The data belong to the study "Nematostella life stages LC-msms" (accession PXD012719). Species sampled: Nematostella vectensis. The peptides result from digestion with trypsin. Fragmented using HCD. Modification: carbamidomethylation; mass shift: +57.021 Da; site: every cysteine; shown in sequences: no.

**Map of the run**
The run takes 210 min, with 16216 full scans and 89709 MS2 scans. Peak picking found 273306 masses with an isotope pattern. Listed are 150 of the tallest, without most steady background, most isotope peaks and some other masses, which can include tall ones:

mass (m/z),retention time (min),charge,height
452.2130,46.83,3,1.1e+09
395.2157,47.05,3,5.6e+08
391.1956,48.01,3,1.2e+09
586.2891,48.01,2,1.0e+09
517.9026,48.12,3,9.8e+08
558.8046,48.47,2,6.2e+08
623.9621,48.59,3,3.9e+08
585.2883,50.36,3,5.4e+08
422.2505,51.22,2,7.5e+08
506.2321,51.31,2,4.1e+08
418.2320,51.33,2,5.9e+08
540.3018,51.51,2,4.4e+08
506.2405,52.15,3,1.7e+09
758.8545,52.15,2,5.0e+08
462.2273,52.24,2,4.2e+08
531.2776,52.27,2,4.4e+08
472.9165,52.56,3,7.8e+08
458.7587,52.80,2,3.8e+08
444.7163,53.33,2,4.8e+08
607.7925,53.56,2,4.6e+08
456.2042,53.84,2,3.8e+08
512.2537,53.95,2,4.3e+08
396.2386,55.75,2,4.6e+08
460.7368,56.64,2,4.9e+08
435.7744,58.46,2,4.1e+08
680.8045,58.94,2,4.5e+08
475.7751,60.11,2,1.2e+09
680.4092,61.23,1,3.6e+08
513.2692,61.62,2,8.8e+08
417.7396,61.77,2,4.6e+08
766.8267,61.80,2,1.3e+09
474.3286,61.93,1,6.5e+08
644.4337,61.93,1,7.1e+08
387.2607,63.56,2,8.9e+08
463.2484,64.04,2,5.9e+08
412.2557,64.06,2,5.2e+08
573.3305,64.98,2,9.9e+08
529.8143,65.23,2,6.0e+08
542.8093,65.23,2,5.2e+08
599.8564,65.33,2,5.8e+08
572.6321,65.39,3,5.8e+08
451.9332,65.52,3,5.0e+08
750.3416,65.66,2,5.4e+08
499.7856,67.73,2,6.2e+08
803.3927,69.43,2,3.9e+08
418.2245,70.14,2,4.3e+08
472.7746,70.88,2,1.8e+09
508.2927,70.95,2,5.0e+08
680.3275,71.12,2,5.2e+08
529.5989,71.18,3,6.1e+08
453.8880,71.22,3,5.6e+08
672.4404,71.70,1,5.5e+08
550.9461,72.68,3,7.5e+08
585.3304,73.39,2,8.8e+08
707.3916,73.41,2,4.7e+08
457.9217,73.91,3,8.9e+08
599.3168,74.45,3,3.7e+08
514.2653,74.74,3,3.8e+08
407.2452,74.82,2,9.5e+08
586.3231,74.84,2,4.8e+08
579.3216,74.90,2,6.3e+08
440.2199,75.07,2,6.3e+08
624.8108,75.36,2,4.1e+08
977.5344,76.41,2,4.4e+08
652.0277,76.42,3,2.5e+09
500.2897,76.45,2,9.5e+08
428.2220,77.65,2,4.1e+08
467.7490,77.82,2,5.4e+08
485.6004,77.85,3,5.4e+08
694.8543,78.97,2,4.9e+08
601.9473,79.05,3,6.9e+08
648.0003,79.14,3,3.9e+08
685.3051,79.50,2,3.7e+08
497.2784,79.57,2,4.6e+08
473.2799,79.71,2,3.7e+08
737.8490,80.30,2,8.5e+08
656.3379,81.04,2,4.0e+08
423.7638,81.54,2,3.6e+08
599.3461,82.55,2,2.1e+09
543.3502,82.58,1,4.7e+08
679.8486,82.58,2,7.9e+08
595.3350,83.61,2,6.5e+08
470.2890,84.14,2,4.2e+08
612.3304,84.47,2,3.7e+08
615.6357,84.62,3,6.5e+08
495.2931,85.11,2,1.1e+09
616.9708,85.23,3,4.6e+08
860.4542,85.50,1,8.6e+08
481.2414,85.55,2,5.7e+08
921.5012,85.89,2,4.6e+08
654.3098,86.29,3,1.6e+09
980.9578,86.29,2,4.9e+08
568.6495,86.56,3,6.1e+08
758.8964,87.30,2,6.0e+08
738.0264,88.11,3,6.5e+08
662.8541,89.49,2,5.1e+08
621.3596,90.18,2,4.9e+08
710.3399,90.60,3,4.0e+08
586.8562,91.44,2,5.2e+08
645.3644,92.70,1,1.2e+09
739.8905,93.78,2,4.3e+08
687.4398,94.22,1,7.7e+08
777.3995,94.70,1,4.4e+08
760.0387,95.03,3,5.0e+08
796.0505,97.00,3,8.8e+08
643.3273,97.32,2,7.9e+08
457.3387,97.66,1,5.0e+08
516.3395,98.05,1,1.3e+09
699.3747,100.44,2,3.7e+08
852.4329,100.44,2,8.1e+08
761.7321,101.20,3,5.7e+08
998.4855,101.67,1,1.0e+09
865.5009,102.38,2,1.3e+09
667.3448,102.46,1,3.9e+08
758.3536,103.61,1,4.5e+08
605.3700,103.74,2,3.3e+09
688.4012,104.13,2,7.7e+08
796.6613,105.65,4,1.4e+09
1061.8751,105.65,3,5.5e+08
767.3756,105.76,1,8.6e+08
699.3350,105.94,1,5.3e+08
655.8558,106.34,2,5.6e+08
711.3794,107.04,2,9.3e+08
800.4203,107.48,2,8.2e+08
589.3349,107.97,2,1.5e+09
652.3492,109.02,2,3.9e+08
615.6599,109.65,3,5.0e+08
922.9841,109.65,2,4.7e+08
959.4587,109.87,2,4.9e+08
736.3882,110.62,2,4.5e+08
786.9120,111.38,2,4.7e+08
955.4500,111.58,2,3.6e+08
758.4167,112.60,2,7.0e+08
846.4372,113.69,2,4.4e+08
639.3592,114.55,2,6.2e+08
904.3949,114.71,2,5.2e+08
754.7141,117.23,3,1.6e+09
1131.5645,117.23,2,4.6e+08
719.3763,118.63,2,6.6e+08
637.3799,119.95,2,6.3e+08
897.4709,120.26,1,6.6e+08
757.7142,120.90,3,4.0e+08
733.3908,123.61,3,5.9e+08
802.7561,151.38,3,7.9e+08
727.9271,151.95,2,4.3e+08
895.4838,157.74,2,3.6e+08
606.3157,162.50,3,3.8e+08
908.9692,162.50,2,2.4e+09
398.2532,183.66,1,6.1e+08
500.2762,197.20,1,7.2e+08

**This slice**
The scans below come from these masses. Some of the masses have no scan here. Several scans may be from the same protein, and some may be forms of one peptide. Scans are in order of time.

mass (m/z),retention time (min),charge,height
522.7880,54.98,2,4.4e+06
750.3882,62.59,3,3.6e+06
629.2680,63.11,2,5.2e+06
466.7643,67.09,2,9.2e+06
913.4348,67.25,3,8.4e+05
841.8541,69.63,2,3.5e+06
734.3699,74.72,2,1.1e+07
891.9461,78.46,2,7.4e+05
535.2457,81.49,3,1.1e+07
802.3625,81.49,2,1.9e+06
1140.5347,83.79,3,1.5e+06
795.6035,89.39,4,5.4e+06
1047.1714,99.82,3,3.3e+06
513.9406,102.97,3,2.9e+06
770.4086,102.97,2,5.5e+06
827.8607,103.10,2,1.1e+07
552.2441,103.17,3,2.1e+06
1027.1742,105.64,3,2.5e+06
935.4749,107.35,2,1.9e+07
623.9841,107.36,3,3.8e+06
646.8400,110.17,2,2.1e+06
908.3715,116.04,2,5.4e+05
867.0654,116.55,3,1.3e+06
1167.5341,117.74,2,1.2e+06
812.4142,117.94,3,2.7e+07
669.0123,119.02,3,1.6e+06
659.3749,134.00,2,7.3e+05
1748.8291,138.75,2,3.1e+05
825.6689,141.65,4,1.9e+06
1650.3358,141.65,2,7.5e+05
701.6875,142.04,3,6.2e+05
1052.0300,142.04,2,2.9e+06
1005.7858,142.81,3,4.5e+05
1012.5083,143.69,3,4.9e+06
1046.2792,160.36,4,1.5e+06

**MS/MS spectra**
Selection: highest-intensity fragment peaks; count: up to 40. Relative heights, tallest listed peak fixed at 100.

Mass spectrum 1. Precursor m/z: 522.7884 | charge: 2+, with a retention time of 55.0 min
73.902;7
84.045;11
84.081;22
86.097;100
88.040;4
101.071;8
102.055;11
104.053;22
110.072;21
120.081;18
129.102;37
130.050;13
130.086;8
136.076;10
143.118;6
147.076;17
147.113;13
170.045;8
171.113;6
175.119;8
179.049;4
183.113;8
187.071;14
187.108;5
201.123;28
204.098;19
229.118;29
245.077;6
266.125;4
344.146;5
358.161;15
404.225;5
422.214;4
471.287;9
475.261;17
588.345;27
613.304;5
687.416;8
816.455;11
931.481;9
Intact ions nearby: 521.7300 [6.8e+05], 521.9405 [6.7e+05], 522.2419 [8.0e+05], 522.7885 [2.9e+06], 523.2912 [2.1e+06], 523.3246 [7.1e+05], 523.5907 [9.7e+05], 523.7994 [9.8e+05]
Candidates, best first:
- IDEVLAQTR - 99%
Marked peaks:
175.119: y1
404.225: y3
475.261: y4
588.345: y5
687.416: y6
816.455: y7
931.481: y8
229.118: b2
358.161: b3
201.123: a2
245.077: internal-DE
344.146: internal-DEV
84.045: imm(E-H2O)
86.097: imm(L/I)
88.040: imm(D)
101.071: imm(Q)
102.055: imm(E)

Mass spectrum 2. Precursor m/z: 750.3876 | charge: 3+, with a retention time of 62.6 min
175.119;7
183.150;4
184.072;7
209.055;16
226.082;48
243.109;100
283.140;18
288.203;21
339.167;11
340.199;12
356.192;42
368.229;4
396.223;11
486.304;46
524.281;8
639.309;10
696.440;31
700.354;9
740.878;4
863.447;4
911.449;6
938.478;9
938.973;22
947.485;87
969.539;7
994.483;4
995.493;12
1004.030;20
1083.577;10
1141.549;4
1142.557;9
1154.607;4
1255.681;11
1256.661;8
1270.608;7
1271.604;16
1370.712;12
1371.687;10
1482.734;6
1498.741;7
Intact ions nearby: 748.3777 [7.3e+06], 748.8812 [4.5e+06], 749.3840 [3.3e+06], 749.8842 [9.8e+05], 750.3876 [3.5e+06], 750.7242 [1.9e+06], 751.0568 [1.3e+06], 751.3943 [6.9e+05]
Candidates, best first:
- NQLPANLQDTANGSEPLPNKK - 99%
Marked peaks:
486.304: y4
696.440: y6
969.539: y9
1083.577: y10
1154.607: y11
1255.681: y12
1370.712: y13
1498.741: y14
863.447: y16 2+
947.485: y18 2+
1004.030: y19 2+
243.109: b2
356.192: b3
524.281: b5
994.483: b9
740.878: y14-H2O 2+
938.478: y18-H2O 2+
938.973: y18-NH3 2+
226.082: b2-NH3
339.167: b3-NH3
283.140: internal-PAN
340.199: internal-PNK
396.223: internal-LPAN
639.309: internal-PANLQD

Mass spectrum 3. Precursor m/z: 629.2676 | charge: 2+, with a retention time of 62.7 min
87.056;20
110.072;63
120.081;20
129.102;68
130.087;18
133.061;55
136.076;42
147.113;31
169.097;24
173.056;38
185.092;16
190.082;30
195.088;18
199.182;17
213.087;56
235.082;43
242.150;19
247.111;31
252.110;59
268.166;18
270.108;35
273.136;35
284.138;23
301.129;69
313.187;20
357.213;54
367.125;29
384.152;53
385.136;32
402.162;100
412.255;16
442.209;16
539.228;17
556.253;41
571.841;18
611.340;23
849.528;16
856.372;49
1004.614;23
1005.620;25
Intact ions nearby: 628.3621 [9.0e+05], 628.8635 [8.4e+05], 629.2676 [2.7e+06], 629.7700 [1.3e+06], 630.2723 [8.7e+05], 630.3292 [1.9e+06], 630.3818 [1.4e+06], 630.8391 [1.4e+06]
Candidates, best first:
- HYPWTGNPDGN - 80%
Marked peaks:
133.061: y1
190.082: y2
402.162: y4
301.129: b2
856.372: b7
173.056: y2-NH3
384.152: y4-H2O
385.136: y4-NH3
273.136: a2
185.092: internal-PD-CO
213.087: internal-PD
270.108: internal-PDG
284.138: internal-PW
442.209: internal-PWTG
556.253: internal-PWTGN
87.056: imm(N)
110.072: imm(H)
136.076: imm(Y)

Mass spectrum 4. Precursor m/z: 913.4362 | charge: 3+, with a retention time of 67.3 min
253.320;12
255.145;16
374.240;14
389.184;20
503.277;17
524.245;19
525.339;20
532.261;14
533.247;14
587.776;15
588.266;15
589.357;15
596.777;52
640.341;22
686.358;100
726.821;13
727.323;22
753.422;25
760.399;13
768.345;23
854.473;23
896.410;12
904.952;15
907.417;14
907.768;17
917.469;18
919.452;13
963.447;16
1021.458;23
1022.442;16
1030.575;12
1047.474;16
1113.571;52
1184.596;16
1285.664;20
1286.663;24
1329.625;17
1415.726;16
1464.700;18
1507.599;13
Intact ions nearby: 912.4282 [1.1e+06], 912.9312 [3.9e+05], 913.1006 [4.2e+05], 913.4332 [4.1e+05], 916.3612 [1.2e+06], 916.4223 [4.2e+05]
Candidates, best first:
- TMGNHHTALTQMETACVTIHENLK via the M+1 peak - 90%
Marked peaks:
374.240: y3
503.277: y4
640.341: y5
753.422: y6
854.473: y7
1113.571: y9
1285.664: y11
963.447: b9
596.777: b11 2+
726.821: b13 2+
1047.474: b10-NH3
587.776: b11-H2O 2+
588.266: b11-NH3 2+
768.345: b14-H2O 2+
907.417: p-NH3 3+
727.323: b13 2+ M+1
1286.663: y11 M+1

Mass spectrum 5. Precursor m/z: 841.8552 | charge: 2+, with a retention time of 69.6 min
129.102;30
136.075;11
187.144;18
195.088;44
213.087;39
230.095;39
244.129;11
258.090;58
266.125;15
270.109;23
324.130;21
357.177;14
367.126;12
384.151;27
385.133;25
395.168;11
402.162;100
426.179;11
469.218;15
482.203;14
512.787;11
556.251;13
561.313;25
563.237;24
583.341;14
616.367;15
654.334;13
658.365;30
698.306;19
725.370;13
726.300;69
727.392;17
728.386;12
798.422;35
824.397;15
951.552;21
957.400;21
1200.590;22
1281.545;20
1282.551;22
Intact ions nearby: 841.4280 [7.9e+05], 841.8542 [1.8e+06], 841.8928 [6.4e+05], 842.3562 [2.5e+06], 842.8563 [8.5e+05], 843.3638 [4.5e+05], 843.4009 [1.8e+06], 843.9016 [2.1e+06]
Candidates, best first:
- PCPAHYPWTGNPDGN - 90%
Marked peaks:
402.162: y4
957.400: y9
258.090: b2
426.179: b4
563.237: b5
726.300: b6
1281.545: b11
384.151: y4-H2O
385.133: y4-NH3
230.095: a2
698.306: a6
213.087: internal-PD
270.109: internal-PDG
469.218: internal-PAHY
556.251: internal-PWTGN
136.075: imm(Y)
1282.551: b11 M+1

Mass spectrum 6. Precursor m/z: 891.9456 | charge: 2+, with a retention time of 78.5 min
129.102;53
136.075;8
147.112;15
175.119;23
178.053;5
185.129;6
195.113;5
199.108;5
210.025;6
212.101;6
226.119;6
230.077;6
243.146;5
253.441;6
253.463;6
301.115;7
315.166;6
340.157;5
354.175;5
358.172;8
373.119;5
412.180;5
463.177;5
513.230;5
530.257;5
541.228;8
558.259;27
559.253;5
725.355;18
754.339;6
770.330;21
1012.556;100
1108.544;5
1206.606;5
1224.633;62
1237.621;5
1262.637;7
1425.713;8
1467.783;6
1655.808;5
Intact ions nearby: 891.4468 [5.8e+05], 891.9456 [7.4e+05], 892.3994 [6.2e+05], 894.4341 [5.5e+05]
Candidates, best first:
- KNDAEPDPNWVLVER via the M+1 peak - 90%
Marked peaks:
175.119: y1
1012.556: y8
1224.633: y10
243.146: b2
358.172: b3
558.259: b5
770.330: b7
226.119: b2-NH3
340.157: b3-H2O
412.180: b4-NH3
541.228: b5-NH3
530.257: a5
212.101: internal-PN
230.077: internal-ND
301.115: internal-NDA

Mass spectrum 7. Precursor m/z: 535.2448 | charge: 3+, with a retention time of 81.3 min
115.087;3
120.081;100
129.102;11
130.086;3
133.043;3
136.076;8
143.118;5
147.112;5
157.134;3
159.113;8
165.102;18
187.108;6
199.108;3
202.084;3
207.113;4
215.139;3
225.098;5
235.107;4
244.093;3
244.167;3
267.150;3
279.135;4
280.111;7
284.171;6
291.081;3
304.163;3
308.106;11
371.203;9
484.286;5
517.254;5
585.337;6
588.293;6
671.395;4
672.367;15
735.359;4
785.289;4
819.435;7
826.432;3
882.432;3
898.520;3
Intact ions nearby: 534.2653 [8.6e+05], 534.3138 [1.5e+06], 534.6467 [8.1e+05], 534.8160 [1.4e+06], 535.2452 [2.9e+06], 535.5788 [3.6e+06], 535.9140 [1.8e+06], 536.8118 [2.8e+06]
Candidates, best first:
- FCFSNEFSTISHK - 99%
Marked peaks:
147.112: y1
284.171: y2
371.203: y3
484.286: y4
585.337: y5
672.367: y6
819.435: y7
308.106: b2
785.289: b6
129.102: y1-H2O
130.086: y1-NH3
280.111: a2
207.113: internal-FS-CO
215.139: internal-TI
225.098: internal-SH
235.107: internal-FS
244.093: internal-NE
120.081: imm(F)
133.043: imm(C(cam))

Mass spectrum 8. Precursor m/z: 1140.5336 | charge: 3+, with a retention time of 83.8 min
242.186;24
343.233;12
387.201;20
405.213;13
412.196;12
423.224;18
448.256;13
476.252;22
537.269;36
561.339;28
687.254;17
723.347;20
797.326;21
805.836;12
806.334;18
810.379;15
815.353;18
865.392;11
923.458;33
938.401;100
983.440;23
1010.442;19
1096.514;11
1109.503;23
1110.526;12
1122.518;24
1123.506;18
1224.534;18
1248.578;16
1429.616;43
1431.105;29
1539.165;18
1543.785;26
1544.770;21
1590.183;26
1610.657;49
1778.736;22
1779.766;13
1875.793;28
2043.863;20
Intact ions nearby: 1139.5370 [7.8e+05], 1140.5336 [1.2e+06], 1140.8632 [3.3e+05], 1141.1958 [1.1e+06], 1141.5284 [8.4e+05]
Candidates, best first:
- IKTFAPWQCDKPAPPAPCEDVNVCSYPDR via the M+1 peak - 90%
Marked peaks:
387.201: y3
797.326: y6
1010.442: y8
1109.503: y9
1224.534: y10
1610.657: y13
805.836: y13 2+
1778.736: y15
1875.793: y16
938.401: y16 2+
2043.863: y18
1429.616: y24 2+
242.186: b2
343.233: b3
561.339: b5
1543.785: b13
412.196: internal-PWQ
448.256: internal-KTFA
687.254: internal-PWQCD
815.353: internal-PWQCDK
806.334: y13 2+ M+1

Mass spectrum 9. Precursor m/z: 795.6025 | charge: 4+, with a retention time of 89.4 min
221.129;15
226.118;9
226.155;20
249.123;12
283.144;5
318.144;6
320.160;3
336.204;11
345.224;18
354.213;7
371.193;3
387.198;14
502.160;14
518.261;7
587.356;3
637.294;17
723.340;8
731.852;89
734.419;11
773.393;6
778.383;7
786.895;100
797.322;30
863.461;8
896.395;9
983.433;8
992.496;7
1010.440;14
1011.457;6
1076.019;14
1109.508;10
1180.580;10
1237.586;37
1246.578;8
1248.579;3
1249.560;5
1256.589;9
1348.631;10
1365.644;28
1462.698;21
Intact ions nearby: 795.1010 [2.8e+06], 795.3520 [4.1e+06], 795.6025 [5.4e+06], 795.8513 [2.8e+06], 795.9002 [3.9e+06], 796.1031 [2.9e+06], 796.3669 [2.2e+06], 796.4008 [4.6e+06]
Candidates, best first:
- TFAPWQCDKPAPPAPCEDVNVCSYPDR via the M+2 peak - 85%
Marked peaks:
387.198: y3
637.294: y5
797.322: y6
896.395: y7
1010.440: y8
1109.508: y9
249.123: b2
320.160: b3
221.129: a2
502.160: internal-PCED

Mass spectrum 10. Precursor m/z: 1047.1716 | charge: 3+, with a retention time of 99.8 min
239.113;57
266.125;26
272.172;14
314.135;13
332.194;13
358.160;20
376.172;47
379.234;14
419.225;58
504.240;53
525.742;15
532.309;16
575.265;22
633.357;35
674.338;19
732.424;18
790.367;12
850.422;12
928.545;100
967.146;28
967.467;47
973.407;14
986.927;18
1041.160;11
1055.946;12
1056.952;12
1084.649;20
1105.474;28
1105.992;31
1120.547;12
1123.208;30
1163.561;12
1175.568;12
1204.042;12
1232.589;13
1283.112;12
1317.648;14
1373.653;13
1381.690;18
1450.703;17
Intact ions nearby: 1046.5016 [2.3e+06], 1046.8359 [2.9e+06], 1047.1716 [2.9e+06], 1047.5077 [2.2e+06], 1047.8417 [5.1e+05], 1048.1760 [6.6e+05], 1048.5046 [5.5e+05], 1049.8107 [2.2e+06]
Candidates, best first: unassigned

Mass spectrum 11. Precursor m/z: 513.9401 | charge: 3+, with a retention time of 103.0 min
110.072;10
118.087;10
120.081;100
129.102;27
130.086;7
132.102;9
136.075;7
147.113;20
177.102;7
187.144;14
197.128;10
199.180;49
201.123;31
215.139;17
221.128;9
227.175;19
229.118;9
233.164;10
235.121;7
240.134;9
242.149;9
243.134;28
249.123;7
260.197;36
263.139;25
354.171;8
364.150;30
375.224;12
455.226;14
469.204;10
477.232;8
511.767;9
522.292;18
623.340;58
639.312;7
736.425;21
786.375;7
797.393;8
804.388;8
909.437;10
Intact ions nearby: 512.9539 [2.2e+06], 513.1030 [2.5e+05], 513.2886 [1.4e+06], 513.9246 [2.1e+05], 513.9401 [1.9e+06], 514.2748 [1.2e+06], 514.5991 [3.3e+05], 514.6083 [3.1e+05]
Candidates, best first:
- EKNDLGFITFDLK - 99%
Marked peaks:
147.113: y1
260.197: y2
375.224: y3
522.292: y4
623.340: y5
736.425: y6
804.388: b7
129.102: y1-H2O
130.086: y1-NH3
240.134: b2-H2O
469.204: b4-H2O
639.312: b6-H2O
786.375: b7-H2O
187.144: internal-IT-CO
197.128: internal-IT-H2O
201.123: internal-DL-CO
215.139: internal-IT
221.128: internal-TF-CO
229.118: internal-DL
249.123: internal-TF
364.150: internal-TFD
477.232: internal-ITFD
120.081: imm(F)

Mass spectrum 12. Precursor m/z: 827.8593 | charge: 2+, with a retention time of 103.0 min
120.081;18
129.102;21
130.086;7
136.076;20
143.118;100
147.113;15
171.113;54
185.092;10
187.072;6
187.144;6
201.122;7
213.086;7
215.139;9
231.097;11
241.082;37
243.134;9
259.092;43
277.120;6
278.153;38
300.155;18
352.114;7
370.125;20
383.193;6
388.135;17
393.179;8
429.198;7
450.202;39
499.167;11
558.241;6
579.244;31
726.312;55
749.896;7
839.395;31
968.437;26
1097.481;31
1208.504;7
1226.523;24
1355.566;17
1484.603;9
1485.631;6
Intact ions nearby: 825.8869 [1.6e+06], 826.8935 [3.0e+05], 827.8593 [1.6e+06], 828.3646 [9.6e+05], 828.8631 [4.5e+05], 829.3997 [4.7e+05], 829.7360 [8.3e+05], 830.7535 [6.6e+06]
Candidates, best first:
- GLEEEEELFEGDMK - 50%
- GIEEEEELFEGDMK - 50%
The sequence fits with Ile and with Leu.
Marked peaks for the first candidate:
147.113: y1
278.153: y2
393.179: y3
450.202: y4
579.244: y5
726.312: y6
839.395: y7
968.437: y8
1097.481: y9
1226.523: y10
1355.566: y11
1484.603: y12
171.113: b2
300.155: b3
429.198: b4
558.241: b5
129.102: y1-H2O
130.086: y1-NH3
1208.504: y10-H2O
143.118: a2
187.072: internal-EG
215.139: internal-LE-CO
231.097: internal-EE-CO
241.082: internal-EE-H2O
243.134: internal-LE
259.092: internal-EE
277.120: internal-FE
370.125: internal-EEE-H2O
388.135: internal-EEE
120.081: imm(F)

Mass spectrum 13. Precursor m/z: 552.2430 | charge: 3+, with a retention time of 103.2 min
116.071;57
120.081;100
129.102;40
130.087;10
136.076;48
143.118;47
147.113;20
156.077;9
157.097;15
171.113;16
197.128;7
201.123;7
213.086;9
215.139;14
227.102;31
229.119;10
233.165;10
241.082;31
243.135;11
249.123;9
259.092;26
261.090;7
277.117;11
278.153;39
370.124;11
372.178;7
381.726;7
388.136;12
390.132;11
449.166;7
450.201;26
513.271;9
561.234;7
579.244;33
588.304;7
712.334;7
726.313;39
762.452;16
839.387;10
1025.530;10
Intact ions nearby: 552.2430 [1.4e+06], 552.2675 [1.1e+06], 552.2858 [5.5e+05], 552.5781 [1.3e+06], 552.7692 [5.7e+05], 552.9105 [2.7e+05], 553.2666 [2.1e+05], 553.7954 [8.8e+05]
Candidates, best first:
- GLEEEEELFEGDMK - 50%
- GIEEEEELFEGDMK - 50%
The sequence fits with Ile and with Leu.
Marked peaks for the first candidate:
147.113: y1
278.153: y2
450.201: y4
579.244: y5
726.313: y6
171.113: b2
129.102: y1-H2O
130.087: y1-NH3
561.234: y5-H2O
143.118: a2
215.139: internal-LE-CO
241.082: internal-EE-H2O
243.135: internal-LE
249.123: internal-FE-CO
259.092: internal-EE
277.117: internal-FE
370.124: internal-EEE-H2O
372.178: internal-LEE
388.136: internal-EEE
449.166: internal-FEGD
120.081: imm(F)

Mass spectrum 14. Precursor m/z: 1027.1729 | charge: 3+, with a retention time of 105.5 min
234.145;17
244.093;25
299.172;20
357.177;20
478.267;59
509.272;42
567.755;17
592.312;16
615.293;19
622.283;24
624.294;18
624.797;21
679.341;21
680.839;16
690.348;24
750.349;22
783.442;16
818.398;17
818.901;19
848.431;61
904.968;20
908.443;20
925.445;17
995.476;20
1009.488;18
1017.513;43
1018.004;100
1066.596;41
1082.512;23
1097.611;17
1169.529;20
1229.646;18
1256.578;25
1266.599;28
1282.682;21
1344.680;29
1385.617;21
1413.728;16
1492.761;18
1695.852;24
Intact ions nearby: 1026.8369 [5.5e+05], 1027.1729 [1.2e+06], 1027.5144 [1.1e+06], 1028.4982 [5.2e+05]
Candidates, best first:
- QRNPDNGQHSLLFQVDYPEIAEGVVPR via the M+1 peak - 80%
- QRNPDNGQHSLLFQ(+0.98)VDYPEIAEGVVPR - 5%
The 1 Da shift has two readings: isotope or deamidation.
Marked peaks for the first candidate:
1066.596: y10
1229.646: y11
1344.680: y12
567.755: b10 2+
624.294: b11 2+
680.839: b12 2+
818.398: b14 2+
925.445: b16 2+
615.293: b11-H2O 2+
624.797: b11 2+ M+1
818.901: b14 2+ M+1

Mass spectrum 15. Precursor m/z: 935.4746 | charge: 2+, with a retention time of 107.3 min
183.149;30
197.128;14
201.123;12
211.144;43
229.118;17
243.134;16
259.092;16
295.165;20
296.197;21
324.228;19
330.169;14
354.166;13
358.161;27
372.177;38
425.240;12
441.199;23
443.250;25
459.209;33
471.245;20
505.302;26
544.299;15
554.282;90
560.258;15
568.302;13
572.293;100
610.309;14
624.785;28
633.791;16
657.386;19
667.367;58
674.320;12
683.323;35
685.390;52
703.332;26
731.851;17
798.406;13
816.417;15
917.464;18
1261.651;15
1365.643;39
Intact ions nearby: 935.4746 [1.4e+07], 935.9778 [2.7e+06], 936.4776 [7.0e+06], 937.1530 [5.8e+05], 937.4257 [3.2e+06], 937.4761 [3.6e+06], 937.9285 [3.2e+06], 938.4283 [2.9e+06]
Candidates, best first:
- HDAEIVHTESFVPILY - 65%
Marked peaks:
295.165: y2
505.302: y4
560.258: b10 2+
633.791: b11 2+
1365.643: b12
683.323: b12 2+
731.851: b13 2+
624.785: b11-H2O 2+
674.320: b12-H2O 2+

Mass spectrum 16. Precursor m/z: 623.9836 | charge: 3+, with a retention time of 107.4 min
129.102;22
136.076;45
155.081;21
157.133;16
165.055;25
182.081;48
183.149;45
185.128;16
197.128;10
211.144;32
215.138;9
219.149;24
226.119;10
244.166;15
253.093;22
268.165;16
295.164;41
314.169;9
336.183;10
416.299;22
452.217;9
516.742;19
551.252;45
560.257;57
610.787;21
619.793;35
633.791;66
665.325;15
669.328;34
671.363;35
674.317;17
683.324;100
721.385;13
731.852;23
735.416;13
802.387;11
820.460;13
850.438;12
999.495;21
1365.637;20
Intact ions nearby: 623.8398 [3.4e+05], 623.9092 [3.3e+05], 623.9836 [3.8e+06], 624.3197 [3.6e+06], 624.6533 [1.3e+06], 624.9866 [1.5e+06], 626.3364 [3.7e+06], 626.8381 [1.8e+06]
Candidates, best first:
- HDAEIVHTESFVPILY - 99%
Marked peaks:
182.081: y1
295.164: y2
253.093: b2
665.325: b6
802.387: b7
452.217: b8 2+
516.742: b9 2+
560.257: b10 2+
633.791: b11 2+
1365.637: b12
683.324: b12 2+
731.852: b13 2+
820.460: y7-H2O
551.252: b10-H2O 2+
674.317: b12-H2O 2+
183.149: internal-PI-CO
197.128: internal-VP
211.144: internal-PI
314.169: internal-AEI
136.076: imm(Y)

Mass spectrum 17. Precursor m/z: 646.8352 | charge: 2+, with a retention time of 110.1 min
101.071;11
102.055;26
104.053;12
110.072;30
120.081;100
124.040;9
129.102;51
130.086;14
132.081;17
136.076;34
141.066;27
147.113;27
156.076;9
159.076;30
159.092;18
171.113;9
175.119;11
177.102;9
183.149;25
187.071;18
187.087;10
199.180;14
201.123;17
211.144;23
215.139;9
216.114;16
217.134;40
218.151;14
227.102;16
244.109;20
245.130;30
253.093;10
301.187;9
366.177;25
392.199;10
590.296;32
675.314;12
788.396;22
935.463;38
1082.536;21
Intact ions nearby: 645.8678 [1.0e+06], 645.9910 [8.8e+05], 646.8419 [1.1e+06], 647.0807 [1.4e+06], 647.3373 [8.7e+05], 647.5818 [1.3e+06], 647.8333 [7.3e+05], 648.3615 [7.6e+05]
Candidates, best first:
- IPFFLENMGPK - 90%
Marked peaks:
147.113: y1
301.187: y3
675.314: y6
788.396: y7
935.463: y8
1082.536: y9
590.296: y10 2+
211.144: b2
129.102: y1-H2O
130.086: y1-NH3
183.149: a2
392.199: internal-PFF
102.055: imm(E)
104.053: imm(M)
120.081: imm(F)

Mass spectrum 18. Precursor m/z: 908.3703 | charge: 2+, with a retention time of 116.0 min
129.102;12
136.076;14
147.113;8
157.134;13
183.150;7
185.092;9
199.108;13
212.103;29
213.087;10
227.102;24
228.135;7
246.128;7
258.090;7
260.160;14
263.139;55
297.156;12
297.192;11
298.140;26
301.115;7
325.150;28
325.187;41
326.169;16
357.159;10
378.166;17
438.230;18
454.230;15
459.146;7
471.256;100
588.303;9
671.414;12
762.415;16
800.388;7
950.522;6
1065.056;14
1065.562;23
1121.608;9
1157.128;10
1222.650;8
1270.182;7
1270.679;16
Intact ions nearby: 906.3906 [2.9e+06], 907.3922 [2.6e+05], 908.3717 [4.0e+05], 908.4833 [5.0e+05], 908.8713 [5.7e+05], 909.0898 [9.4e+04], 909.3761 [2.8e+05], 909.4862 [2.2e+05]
Candidates, best first: unassigned

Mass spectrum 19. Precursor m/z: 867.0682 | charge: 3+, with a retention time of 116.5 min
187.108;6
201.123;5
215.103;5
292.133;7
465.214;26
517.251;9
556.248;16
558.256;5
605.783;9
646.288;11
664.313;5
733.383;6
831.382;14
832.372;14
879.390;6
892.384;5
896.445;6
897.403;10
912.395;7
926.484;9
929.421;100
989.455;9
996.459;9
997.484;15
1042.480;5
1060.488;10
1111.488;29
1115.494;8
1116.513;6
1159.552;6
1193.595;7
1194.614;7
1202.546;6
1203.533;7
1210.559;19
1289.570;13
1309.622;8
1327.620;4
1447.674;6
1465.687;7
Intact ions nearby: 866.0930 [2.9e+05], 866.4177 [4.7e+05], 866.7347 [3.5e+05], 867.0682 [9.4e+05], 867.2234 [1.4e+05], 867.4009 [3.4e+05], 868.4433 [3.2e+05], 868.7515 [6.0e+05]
Candidates, best first:
- SLEDHESVVDVVSSWPWENNNR via the M+1 peak - 99%
Marked peaks:
517.251: y4
646.288: y5
832.372: y6
929.421: y7
465.214: y7 2+
1115.494: y8
558.256: y8 2+
1202.546: y9
1289.570: y10
201.123: b2
897.403: b8
996.459: b9
1111.488: b10
556.248: b10 2+
1210.559: b11
605.783: b11 2+
1309.622: b12
912.395: y7-NH3
879.390: b8-H2O
1465.687: b14-H2O
1203.533: b21-H2O 2+
187.108: internal-SV
215.103: internal-VD

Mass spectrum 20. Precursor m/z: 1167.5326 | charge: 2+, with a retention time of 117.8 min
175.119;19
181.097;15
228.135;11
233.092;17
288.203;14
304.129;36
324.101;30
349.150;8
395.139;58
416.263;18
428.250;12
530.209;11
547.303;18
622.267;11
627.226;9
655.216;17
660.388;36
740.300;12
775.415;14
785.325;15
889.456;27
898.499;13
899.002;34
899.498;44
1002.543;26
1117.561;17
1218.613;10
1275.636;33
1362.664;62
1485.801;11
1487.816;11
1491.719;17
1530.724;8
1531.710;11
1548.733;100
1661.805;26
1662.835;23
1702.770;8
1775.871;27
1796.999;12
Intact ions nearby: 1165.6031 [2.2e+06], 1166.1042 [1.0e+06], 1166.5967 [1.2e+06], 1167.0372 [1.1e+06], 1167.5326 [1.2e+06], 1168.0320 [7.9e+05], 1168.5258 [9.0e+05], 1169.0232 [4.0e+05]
Candidates, best first:
- YCAYNLGESGTDINDLMQLR via the M+1 peak - 99%
Marked peaks:
175.119: y1
288.203: y2
416.263: y3
547.303: y4
660.388: y5
775.415: y6
889.456: y7
1002.543: y8
1117.561: y9
1218.613: y10
1275.636: y11
1362.664: y12
1491.719: y13
1548.733: y14
1661.805: y15
1775.871: y16
324.101: b2
395.139: b3
785.325: b6
1530.724: y14-H2O
1531.710: y14-NH3
655.216: b5-NH3
228.135: internal-NL
349.150: internal-AYN

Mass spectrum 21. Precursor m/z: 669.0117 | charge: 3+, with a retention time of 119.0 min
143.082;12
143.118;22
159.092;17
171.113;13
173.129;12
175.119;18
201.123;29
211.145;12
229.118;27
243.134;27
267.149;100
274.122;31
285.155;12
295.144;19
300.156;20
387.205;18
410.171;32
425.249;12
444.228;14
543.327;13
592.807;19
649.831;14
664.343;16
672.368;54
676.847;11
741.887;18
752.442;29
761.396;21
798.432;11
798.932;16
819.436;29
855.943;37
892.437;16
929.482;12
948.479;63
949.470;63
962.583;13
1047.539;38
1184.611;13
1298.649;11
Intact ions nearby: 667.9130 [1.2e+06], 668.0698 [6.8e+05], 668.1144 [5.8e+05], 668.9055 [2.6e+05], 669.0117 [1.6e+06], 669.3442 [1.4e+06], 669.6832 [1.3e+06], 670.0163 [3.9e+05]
Candidates, best first:
- FFDLALNHVEFPSLAER - 99%
Marked peaks:
175.119: y1
672.368: y6
819.436: y7
948.479: y8
1047.539: y9
1184.611: y10
592.807: y10 2+
1298.649: y11
649.831: y11 2+
741.887: y13 2+
798.432: y14 2+
855.943: y15 2+
929.482: y16 2+
295.144: b2
410.171: b3
267.149: a2
173.129: internal-SL-CO
201.123: internal-SL
229.118: internal-DL
300.156: internal-DLA
798.932: y14 2+ M+1

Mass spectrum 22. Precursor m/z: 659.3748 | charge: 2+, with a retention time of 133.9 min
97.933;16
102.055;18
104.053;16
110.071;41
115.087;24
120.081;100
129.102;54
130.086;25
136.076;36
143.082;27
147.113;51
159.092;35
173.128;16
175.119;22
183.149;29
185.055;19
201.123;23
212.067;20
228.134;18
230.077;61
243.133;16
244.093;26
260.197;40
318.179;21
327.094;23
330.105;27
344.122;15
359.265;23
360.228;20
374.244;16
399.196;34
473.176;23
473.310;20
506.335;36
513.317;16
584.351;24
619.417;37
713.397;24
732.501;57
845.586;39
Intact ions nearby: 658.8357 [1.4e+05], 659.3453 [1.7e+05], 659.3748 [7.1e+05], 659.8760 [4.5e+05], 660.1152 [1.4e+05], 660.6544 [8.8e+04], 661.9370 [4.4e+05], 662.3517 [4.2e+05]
Candidates, best first:
- DNNELLLFVLK - 99%
Marked peaks:
147.113: y1
260.197: y2
359.265: y3
506.335: y4
619.417: y5
732.501: y6
845.586: y7
230.077: b2
344.122: b3
129.102: y1-H2O
130.086: y1-NH3
212.067: b2-H2O
327.094: b3-NH3
243.133: internal-EL
244.093: internal-NE
360.228: internal-LFV
374.244: internal-LLF
473.310: internal-LLFV
102.055: imm(E)
120.081: imm(F)

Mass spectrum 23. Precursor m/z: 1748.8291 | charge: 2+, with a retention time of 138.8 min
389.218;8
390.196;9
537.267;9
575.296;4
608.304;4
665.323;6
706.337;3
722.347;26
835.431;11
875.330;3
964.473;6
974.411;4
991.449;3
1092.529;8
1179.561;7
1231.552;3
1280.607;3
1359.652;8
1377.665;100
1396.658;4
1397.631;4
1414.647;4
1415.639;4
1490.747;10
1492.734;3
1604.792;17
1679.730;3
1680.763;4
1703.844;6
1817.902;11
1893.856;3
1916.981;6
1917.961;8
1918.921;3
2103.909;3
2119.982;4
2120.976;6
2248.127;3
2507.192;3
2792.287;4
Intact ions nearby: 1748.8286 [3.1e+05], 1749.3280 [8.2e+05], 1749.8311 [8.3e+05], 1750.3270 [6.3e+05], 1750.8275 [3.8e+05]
Candidates, best first:
- LFQWMGPMGSDCGIVNVNIPTSGAEIGGAFGGEK - 99%
Marked peaks:
390.196: y4
537.267: y5
608.304: y6
665.323: y7
722.347: y8
835.431: y9
964.473: y10
1092.529: y12
1179.561: y13
1280.607: y14
1377.665: y15
1490.747: y16
1604.792: y17
1703.844: y18
1817.902: y19
1916.981: y20
389.218: b3
575.296: b4
706.337: b5
991.449: b8
1679.730: b15
2119.982: b19
1359.652: y15-H2O
2120.976: b19 M+1

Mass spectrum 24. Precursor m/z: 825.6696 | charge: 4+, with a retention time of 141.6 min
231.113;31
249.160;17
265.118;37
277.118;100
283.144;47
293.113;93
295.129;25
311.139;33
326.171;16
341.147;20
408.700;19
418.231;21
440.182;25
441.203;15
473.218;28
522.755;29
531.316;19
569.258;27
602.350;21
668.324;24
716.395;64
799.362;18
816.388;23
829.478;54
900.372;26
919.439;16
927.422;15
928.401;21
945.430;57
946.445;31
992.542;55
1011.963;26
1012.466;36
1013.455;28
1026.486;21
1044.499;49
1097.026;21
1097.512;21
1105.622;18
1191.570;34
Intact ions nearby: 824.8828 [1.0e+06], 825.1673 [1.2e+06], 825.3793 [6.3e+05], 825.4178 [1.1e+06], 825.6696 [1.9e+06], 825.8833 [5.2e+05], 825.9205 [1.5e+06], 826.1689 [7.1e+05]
Candidates, best first:
- MGDPLDDGVIYGPLHNEQAVAIYLNAIEAAK via the M+2 peak - 85%
Marked peaks:
418.231: y4
531.316: y5
602.350: y6
716.395: y7
829.478: y8
992.542: y9
1105.622: y10
900.372: b9
1013.455: b10
1011.963: b19 2+
1097.026: b21 2+
326.171: internal-DPL
1012.466: b19 2+ M+1

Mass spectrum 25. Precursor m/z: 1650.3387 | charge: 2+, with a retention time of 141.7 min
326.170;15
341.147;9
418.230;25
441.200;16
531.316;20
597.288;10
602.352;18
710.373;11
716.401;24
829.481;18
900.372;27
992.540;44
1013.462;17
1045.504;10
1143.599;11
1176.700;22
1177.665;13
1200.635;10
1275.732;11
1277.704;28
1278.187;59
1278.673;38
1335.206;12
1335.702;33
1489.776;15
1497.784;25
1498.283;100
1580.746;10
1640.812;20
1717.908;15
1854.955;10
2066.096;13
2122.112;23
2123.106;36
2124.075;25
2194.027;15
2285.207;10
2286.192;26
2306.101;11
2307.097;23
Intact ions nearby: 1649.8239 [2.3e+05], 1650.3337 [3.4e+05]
Candidates, best first:
- MGDPLDDGVIYGPLHNEQAVAIYLNAIEAAK via the M+2 peak - 60%
- MGDPLDDGVIYGPLHN(+0.98)EQAVAIYLNAIEAAK via the M+1 peak - 25%
- MGDPLDDGVIYGPLHNEQ(+0.98)AVAIYLNAIEAAK via the M+1 peak - 10%
The 1 Da shift has two readings: isotope or deamidation.
Marked peaks for the first candidate:
418.230: y4
531.316: y5
602.352: y6
716.401: y7
829.481: y8
992.540: y9
1275.732: y12
1717.908: y16
1854.955: y17
2122.112: y20
2285.207: y21
1277.704: y24 2+
1335.206: y25 2+
1497.784: y28 2+
900.372: b9
1013.462: b10
1580.746: b15
2306.101: b22
1640.812: p-NH3 2+
326.170: internal-DPL
441.200: internal-DPLD
597.288: internal-PLDDGV
1335.702: y25 2+ M+1
1498.283: y28 2+ M+1
2123.106: y20 M+1
2286.192: y21 M+1
2307.097: b22 M+1

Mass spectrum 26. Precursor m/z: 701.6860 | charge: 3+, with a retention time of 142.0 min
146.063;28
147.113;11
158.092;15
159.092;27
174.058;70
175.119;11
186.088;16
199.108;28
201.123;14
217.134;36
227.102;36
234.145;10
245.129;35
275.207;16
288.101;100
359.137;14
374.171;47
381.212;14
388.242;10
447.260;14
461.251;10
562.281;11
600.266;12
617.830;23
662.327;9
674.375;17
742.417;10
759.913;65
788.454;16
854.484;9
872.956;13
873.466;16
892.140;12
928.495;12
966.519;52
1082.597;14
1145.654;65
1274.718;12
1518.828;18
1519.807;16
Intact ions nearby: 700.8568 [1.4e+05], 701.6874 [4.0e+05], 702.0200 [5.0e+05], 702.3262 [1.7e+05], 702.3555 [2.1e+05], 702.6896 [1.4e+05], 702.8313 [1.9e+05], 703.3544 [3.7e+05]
Candidates, best first:
- (+42.01)-MNAPEPFEPFLLLDGDKK - 99%
Marked peaks:
147.113: y1
275.207: y2
447.260: y4
562.281: y5
788.454: y7
1145.654: y10
1274.718: y11
1518.828: y13
759.913: y13 2+
872.956: y15 2+
174.058: b1
288.101: b2
359.137: b3
146.063: a1
158.092: internal-NA-CO
186.088: internal-NA
199.108: internal-PE-CO
217.134: internal-PF-CO
227.102: internal-PE
245.129: internal-PF
374.171: internal-EPF
600.266: internal-PEPFE

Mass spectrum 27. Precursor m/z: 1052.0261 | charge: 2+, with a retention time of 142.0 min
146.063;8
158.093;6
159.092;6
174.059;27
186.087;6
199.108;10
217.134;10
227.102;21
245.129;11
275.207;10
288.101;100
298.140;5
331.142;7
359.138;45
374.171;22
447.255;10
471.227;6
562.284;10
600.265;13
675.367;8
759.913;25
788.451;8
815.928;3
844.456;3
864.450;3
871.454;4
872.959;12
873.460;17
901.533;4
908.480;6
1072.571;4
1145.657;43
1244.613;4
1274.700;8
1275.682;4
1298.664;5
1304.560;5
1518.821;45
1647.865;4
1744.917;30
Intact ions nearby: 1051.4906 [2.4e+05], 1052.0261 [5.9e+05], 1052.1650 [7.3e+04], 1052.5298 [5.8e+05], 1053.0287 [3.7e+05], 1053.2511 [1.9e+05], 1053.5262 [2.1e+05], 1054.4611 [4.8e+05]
Same neutral mass as scan 26, in a different charge state and at about the same time. Recurring here: that scan's y4, y5, y7, y10, y11, y13, y13 2+ and y15 2+.
Candidates, best first:
- (+42.01)-MNAPEPFEPFLLLDGDKK - 99%
Marked peaks:
275.207: y2
447.255: y4
562.284: y5
675.367: y6
788.451: y7
901.533: y8
1145.657: y10
1274.700: y11
1518.821: y13
759.913: y13 2+
1647.865: y14
1744.917: y15
872.959: y15 2+
908.480: y16 2+
174.059: b1
288.101: b2
359.138: b3
815.928: y14-NH3 2+
864.450: y15-NH3 2+
146.063: a1
331.142: a3
158.093: internal-NA-CO
186.087: internal-NA
199.108: internal-PE-CO
217.134: internal-PF-CO
227.102: internal-PE
245.129: internal-PF
298.140: internal-APE
374.171: internal-EPF
471.227: internal-PEPF
600.265: internal-PEPFE
873.460: y15 2+ M+1

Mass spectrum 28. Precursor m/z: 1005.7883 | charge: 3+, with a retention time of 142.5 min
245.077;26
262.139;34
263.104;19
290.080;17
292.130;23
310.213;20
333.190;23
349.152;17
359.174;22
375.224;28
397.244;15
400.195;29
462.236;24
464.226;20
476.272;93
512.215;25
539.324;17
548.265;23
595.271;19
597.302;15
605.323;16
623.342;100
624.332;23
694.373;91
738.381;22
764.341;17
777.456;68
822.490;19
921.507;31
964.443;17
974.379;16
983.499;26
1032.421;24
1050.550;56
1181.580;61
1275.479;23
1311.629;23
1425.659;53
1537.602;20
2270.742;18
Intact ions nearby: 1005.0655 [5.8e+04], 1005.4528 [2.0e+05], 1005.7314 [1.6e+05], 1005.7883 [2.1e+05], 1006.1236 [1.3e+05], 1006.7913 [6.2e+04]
Candidates, best first:
- YGYQLLEN(+0.98)YSETQDEMENLAFTLDK - 50%
- YGYQLLENYSETQDEMENLAFTLDK via the M+1 peak - 35%
- YGYQLLENYSETQ(+0.98)DEMENLAFTLDK - 5%
The 1 Da shift has two readings: isotope or deamidation.
Marked peaks for the first candidate:
262.139: y2
375.224: y3
476.272: y4
623.342: y5
694.373: y6
921.507: y8
1050.550: y9
1181.580: y10
1425.659: y12
512.215: b4
738.381: b6
605.323: y5-H2O
964.443: b8-H2O
245.077: internal-EN(+0.98)
292.130: internal-YQ
349.152: internal-GYQ
462.236: internal-GYQL

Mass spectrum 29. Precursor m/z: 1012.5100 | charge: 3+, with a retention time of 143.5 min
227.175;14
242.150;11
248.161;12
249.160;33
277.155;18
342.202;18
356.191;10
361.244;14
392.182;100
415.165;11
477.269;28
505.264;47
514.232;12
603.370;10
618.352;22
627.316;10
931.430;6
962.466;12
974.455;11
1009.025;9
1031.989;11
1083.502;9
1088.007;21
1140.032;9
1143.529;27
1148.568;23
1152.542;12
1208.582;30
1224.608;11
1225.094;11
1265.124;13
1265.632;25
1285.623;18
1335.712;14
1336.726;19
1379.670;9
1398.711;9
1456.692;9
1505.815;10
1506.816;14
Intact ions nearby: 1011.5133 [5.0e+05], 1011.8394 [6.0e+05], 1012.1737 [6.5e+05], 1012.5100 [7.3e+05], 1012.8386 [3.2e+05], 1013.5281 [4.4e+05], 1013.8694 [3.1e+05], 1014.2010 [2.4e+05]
Candidates, best first:
- IYDIILQNLSDMSELHSVEDDLELTK via the M+2 peak - 98%
Marked peaks:
248.161: y2
361.244: y3
603.370: y5
962.466: y8
1148.568: y10
1285.623: y11
1398.711: y12
974.455: y17 2+
1088.007: y19 2+
1208.582: y21 2+
1265.124: y22 2+
277.155: b2
392.182: b3
505.264: b4
618.352: b5
1143.529: y20-NH3 2+
249.160: a2
477.269: a4
227.175: internal-II
242.150: internal-LQ
342.202: internal-DII
356.191: internal-LQN
1265.632: y22 2+ M+1

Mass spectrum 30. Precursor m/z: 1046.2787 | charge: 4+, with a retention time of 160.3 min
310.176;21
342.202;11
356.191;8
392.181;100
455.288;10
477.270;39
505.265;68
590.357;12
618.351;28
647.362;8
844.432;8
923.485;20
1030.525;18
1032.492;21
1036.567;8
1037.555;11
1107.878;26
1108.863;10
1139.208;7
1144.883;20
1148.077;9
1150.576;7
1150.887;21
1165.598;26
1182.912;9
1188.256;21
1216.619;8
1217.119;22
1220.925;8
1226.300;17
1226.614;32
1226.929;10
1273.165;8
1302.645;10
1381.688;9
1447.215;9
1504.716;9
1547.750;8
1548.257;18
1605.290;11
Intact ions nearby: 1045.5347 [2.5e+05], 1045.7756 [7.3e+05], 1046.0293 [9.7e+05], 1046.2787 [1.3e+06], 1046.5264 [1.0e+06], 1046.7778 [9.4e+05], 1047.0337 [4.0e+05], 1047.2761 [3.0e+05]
Candidates, best first:
- IYDIILQNLSDMSELHSVEDDLELTKEIAAQTLEYK via the M+2 peak - 80%
- IYDIILQN(+0.98)LSDMSELHSVEDDLELTKEIAAQTLEYK via the M+1 peak - 5%
The 1 Da shift has two readings: isotope or deamidation.
Marked peaks for the first candidate:
310.176: y2
923.485: y8
1036.567: y9
1165.598: y10
647.362: y11 2+
1148.077: y20 2+
1216.619: y21 2+
1273.165: y22 2+
1547.750: y27 2+
1107.878: y29 3+
1150.576: y30 3+
1188.256: y31 3+
392.181: b3
505.265: b4
618.351: b5
477.270: a4
590.357: a5
342.202: internal-DII
356.191: internal-LQN
455.288: internal-DIIL
1217.119: y21 2+ M+1
1548.257: y27 2+ M+1

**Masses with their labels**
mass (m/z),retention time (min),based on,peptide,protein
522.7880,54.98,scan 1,IDEVLAQTR,Signal recognition particle subunit SRP68 (A7SU98)
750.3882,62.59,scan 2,NQLPANLQDTANGSEPLPNKK,Signal recognition particle subunit SRP68 (A7SU98)
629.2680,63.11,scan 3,HYPWTGNPDGN (uncertain),"NodB homology domain-containing protein (A7T0W4), if the peptide is right"
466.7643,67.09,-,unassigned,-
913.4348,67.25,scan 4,TMGNHHTALTQMETACVTIHENLK via the M+1 peak,GOLD domain-containing protein (A7S2I7)
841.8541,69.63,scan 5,PCPAHYPWTGNPDGN,NodB homology domain-containing protein (A7T0W4)
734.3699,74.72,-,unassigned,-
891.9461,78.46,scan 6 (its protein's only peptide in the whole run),KNDAEPDPNWVLVER via the M+1 peak,Uncharacterized protein (A7SKL3) (rests on one peptide)
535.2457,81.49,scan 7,FCFSNEFSTISHK,GOLD domain-containing protein (A7S2I7)
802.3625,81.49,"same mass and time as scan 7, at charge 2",FCFSNEFSTISHK,GOLD domain-containing protein (A7S2I7)
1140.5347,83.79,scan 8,IKTFAPWQCDKPAPPAPCEDVNVCSYPDR via the M+1 peak,NodB homology domain-containing protein (A7T0W4)
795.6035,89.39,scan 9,TFAPWQCDKPAPPAPCEDVNVCSYPDR via the M+2 peak,NodB homology domain-containing protein (A7T0W4)
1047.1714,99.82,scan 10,unassigned,-
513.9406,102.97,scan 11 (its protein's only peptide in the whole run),EKNDLGFITFDLK,Signal peptidase complex subunit 3 (A7RVL8) (rests on one peptide)
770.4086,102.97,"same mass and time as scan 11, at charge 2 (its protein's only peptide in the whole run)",EKNDLGFITFDLK,Signal peptidase complex subunit 3 (A7RVL8) (rests on one peptide)
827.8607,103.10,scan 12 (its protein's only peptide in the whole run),GLEEEEELFEGDMK (I or L uncertain),MAM domain-containing protein (A7S5N4) (rests on one peptide)
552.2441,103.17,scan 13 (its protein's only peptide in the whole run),GLEEEEELFEGDMK (I or L uncertain),MAM domain-containing protein (A7S5N4) (rests on one peptide)
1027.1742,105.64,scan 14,QRNPDNGQHSLLFQVDYPEIAEGVVPR via the M+1 peak (uncertain),Splicing factor 3A subunit 2 (A7S618)
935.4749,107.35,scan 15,HDAEIVHTESFVPILY (uncertain),"aldehyde dehydrogenase (NAD(+)) (A7SXC6), if the peptide is right"
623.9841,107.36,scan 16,HDAEIVHTESFVPILY,aldehyde dehydrogenase (NAD(+)) (A7SXC6)
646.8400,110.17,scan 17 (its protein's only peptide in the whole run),IPFFLENMGPK,DUF885 domain-containing protein (A7RSD2) (rests on one peptide)
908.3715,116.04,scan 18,unassigned,-
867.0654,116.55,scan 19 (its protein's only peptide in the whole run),SLEDHESVVDVVSSWPWENNNR via the M+1 peak,Uncharacterized protein (A7SKL3) (rests on one peptide)
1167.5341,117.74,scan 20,YCAYNLGESGTDINDLMQLR via the M+1 peak,Signal recognition particle subunit SRP68 (A7SU98)
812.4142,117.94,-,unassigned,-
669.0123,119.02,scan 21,FFDLALNHVEFPSLAER,Signal recognition particle subunit SRP68 (A7SU98)
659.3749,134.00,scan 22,DNNELLLFVLK,DNA replication licensing factor MCM2 (A7SMI2)
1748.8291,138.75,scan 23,LFQWMGPMGSDCGIVNVNIPTSGAEIGGAFGGEK,aldehyde dehydrogenase (NAD(+)) (A7SXC6)
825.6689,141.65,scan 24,MGDPLDDGVIYGPLHNEQAVAIYLNAIEAAK via the M+2 peak,aldehyde dehydrogenase (NAD(+)) (A7SXC6)
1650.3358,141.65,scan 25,MGDPLDDGVIYGPLHNEQAVAIYLNAIEAAK via the M+2 peak (uncertain),aldehyde dehydrogenase (NAD(+)) (A7SXC6)
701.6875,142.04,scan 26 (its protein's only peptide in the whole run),(+42.01)-MNAPEPFEPFLLLDGDKK,DNA-directed RNA polymerase RBP11-like dimerisation domain-containing protein (A7SGE2) (rests on one peptide)
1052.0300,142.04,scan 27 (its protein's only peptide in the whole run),(+42.01)-MNAPEPFEPFLLLDGDKK,DNA-directed RNA polymerase RBP11-like dimerisation domain-containing protein (A7SGE2) (rests on one peptide)
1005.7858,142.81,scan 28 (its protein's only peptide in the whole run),YGYQLLEN(+0.98)YSETQDEMENLAFTLDK (uncertain),Uncharacterized protein (A7SKL3) (rests on one peptide)
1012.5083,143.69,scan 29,IYDIILQNLSDMSELHSVEDDLELTK via the M+2 peak,Signal recognition particle subunit SRP68 (A7SU98)
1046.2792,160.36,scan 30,IYDIILQNLSDMSELHSVEDDLELTKEIAAQTLEYK via the M+2 peak (uncertain),Signal recognition particle subunit SRP68 (A7SU98)

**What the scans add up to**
- Scans 1, 2, 20, 21, 29 and 30: 6 peptides of Signal recognition particle subunit SRP68 (NEMVEDRAFT_v1g131967, A7SU98). These scans cover residues 185-204, 220-228, 346-366, 376-411 and 537-553 of its 575 residues.
- Scans 4 and 7: 2 peptides of GOLD domain-containing protein (NEMVEDRAFT_v1g165644, A7S2I7). These scans cover residues 97-109 and 126-149 of its 209 residues.
- Scans 5, 8 and 9: 3 peptides of NodB homology domain-containing protein (NEMVEDRAFT_v1g140878, A7T0W4). These scans cover residues 303-331 and 341-355 of its 355 residues. Scan 3 may belong here too.
- Scans 6, 19 and 28: 3 peptides of Uncharacterized protein (NEMVEDRAFT_v1g12086, A7SKL3). These scans cover residues 60-74, 83-104 and 266-290 of its 349 residues.
- Scans 16, 23, 24 and 25: 3 peptides of aldehyde dehydrogenase (NAD(+)) (NEMVEDRAFT_v1g175287, A7SXC6). These scans cover residues 366-396, 426-441 and 474-507 of its 546 residues. Scan 15 may belong here too.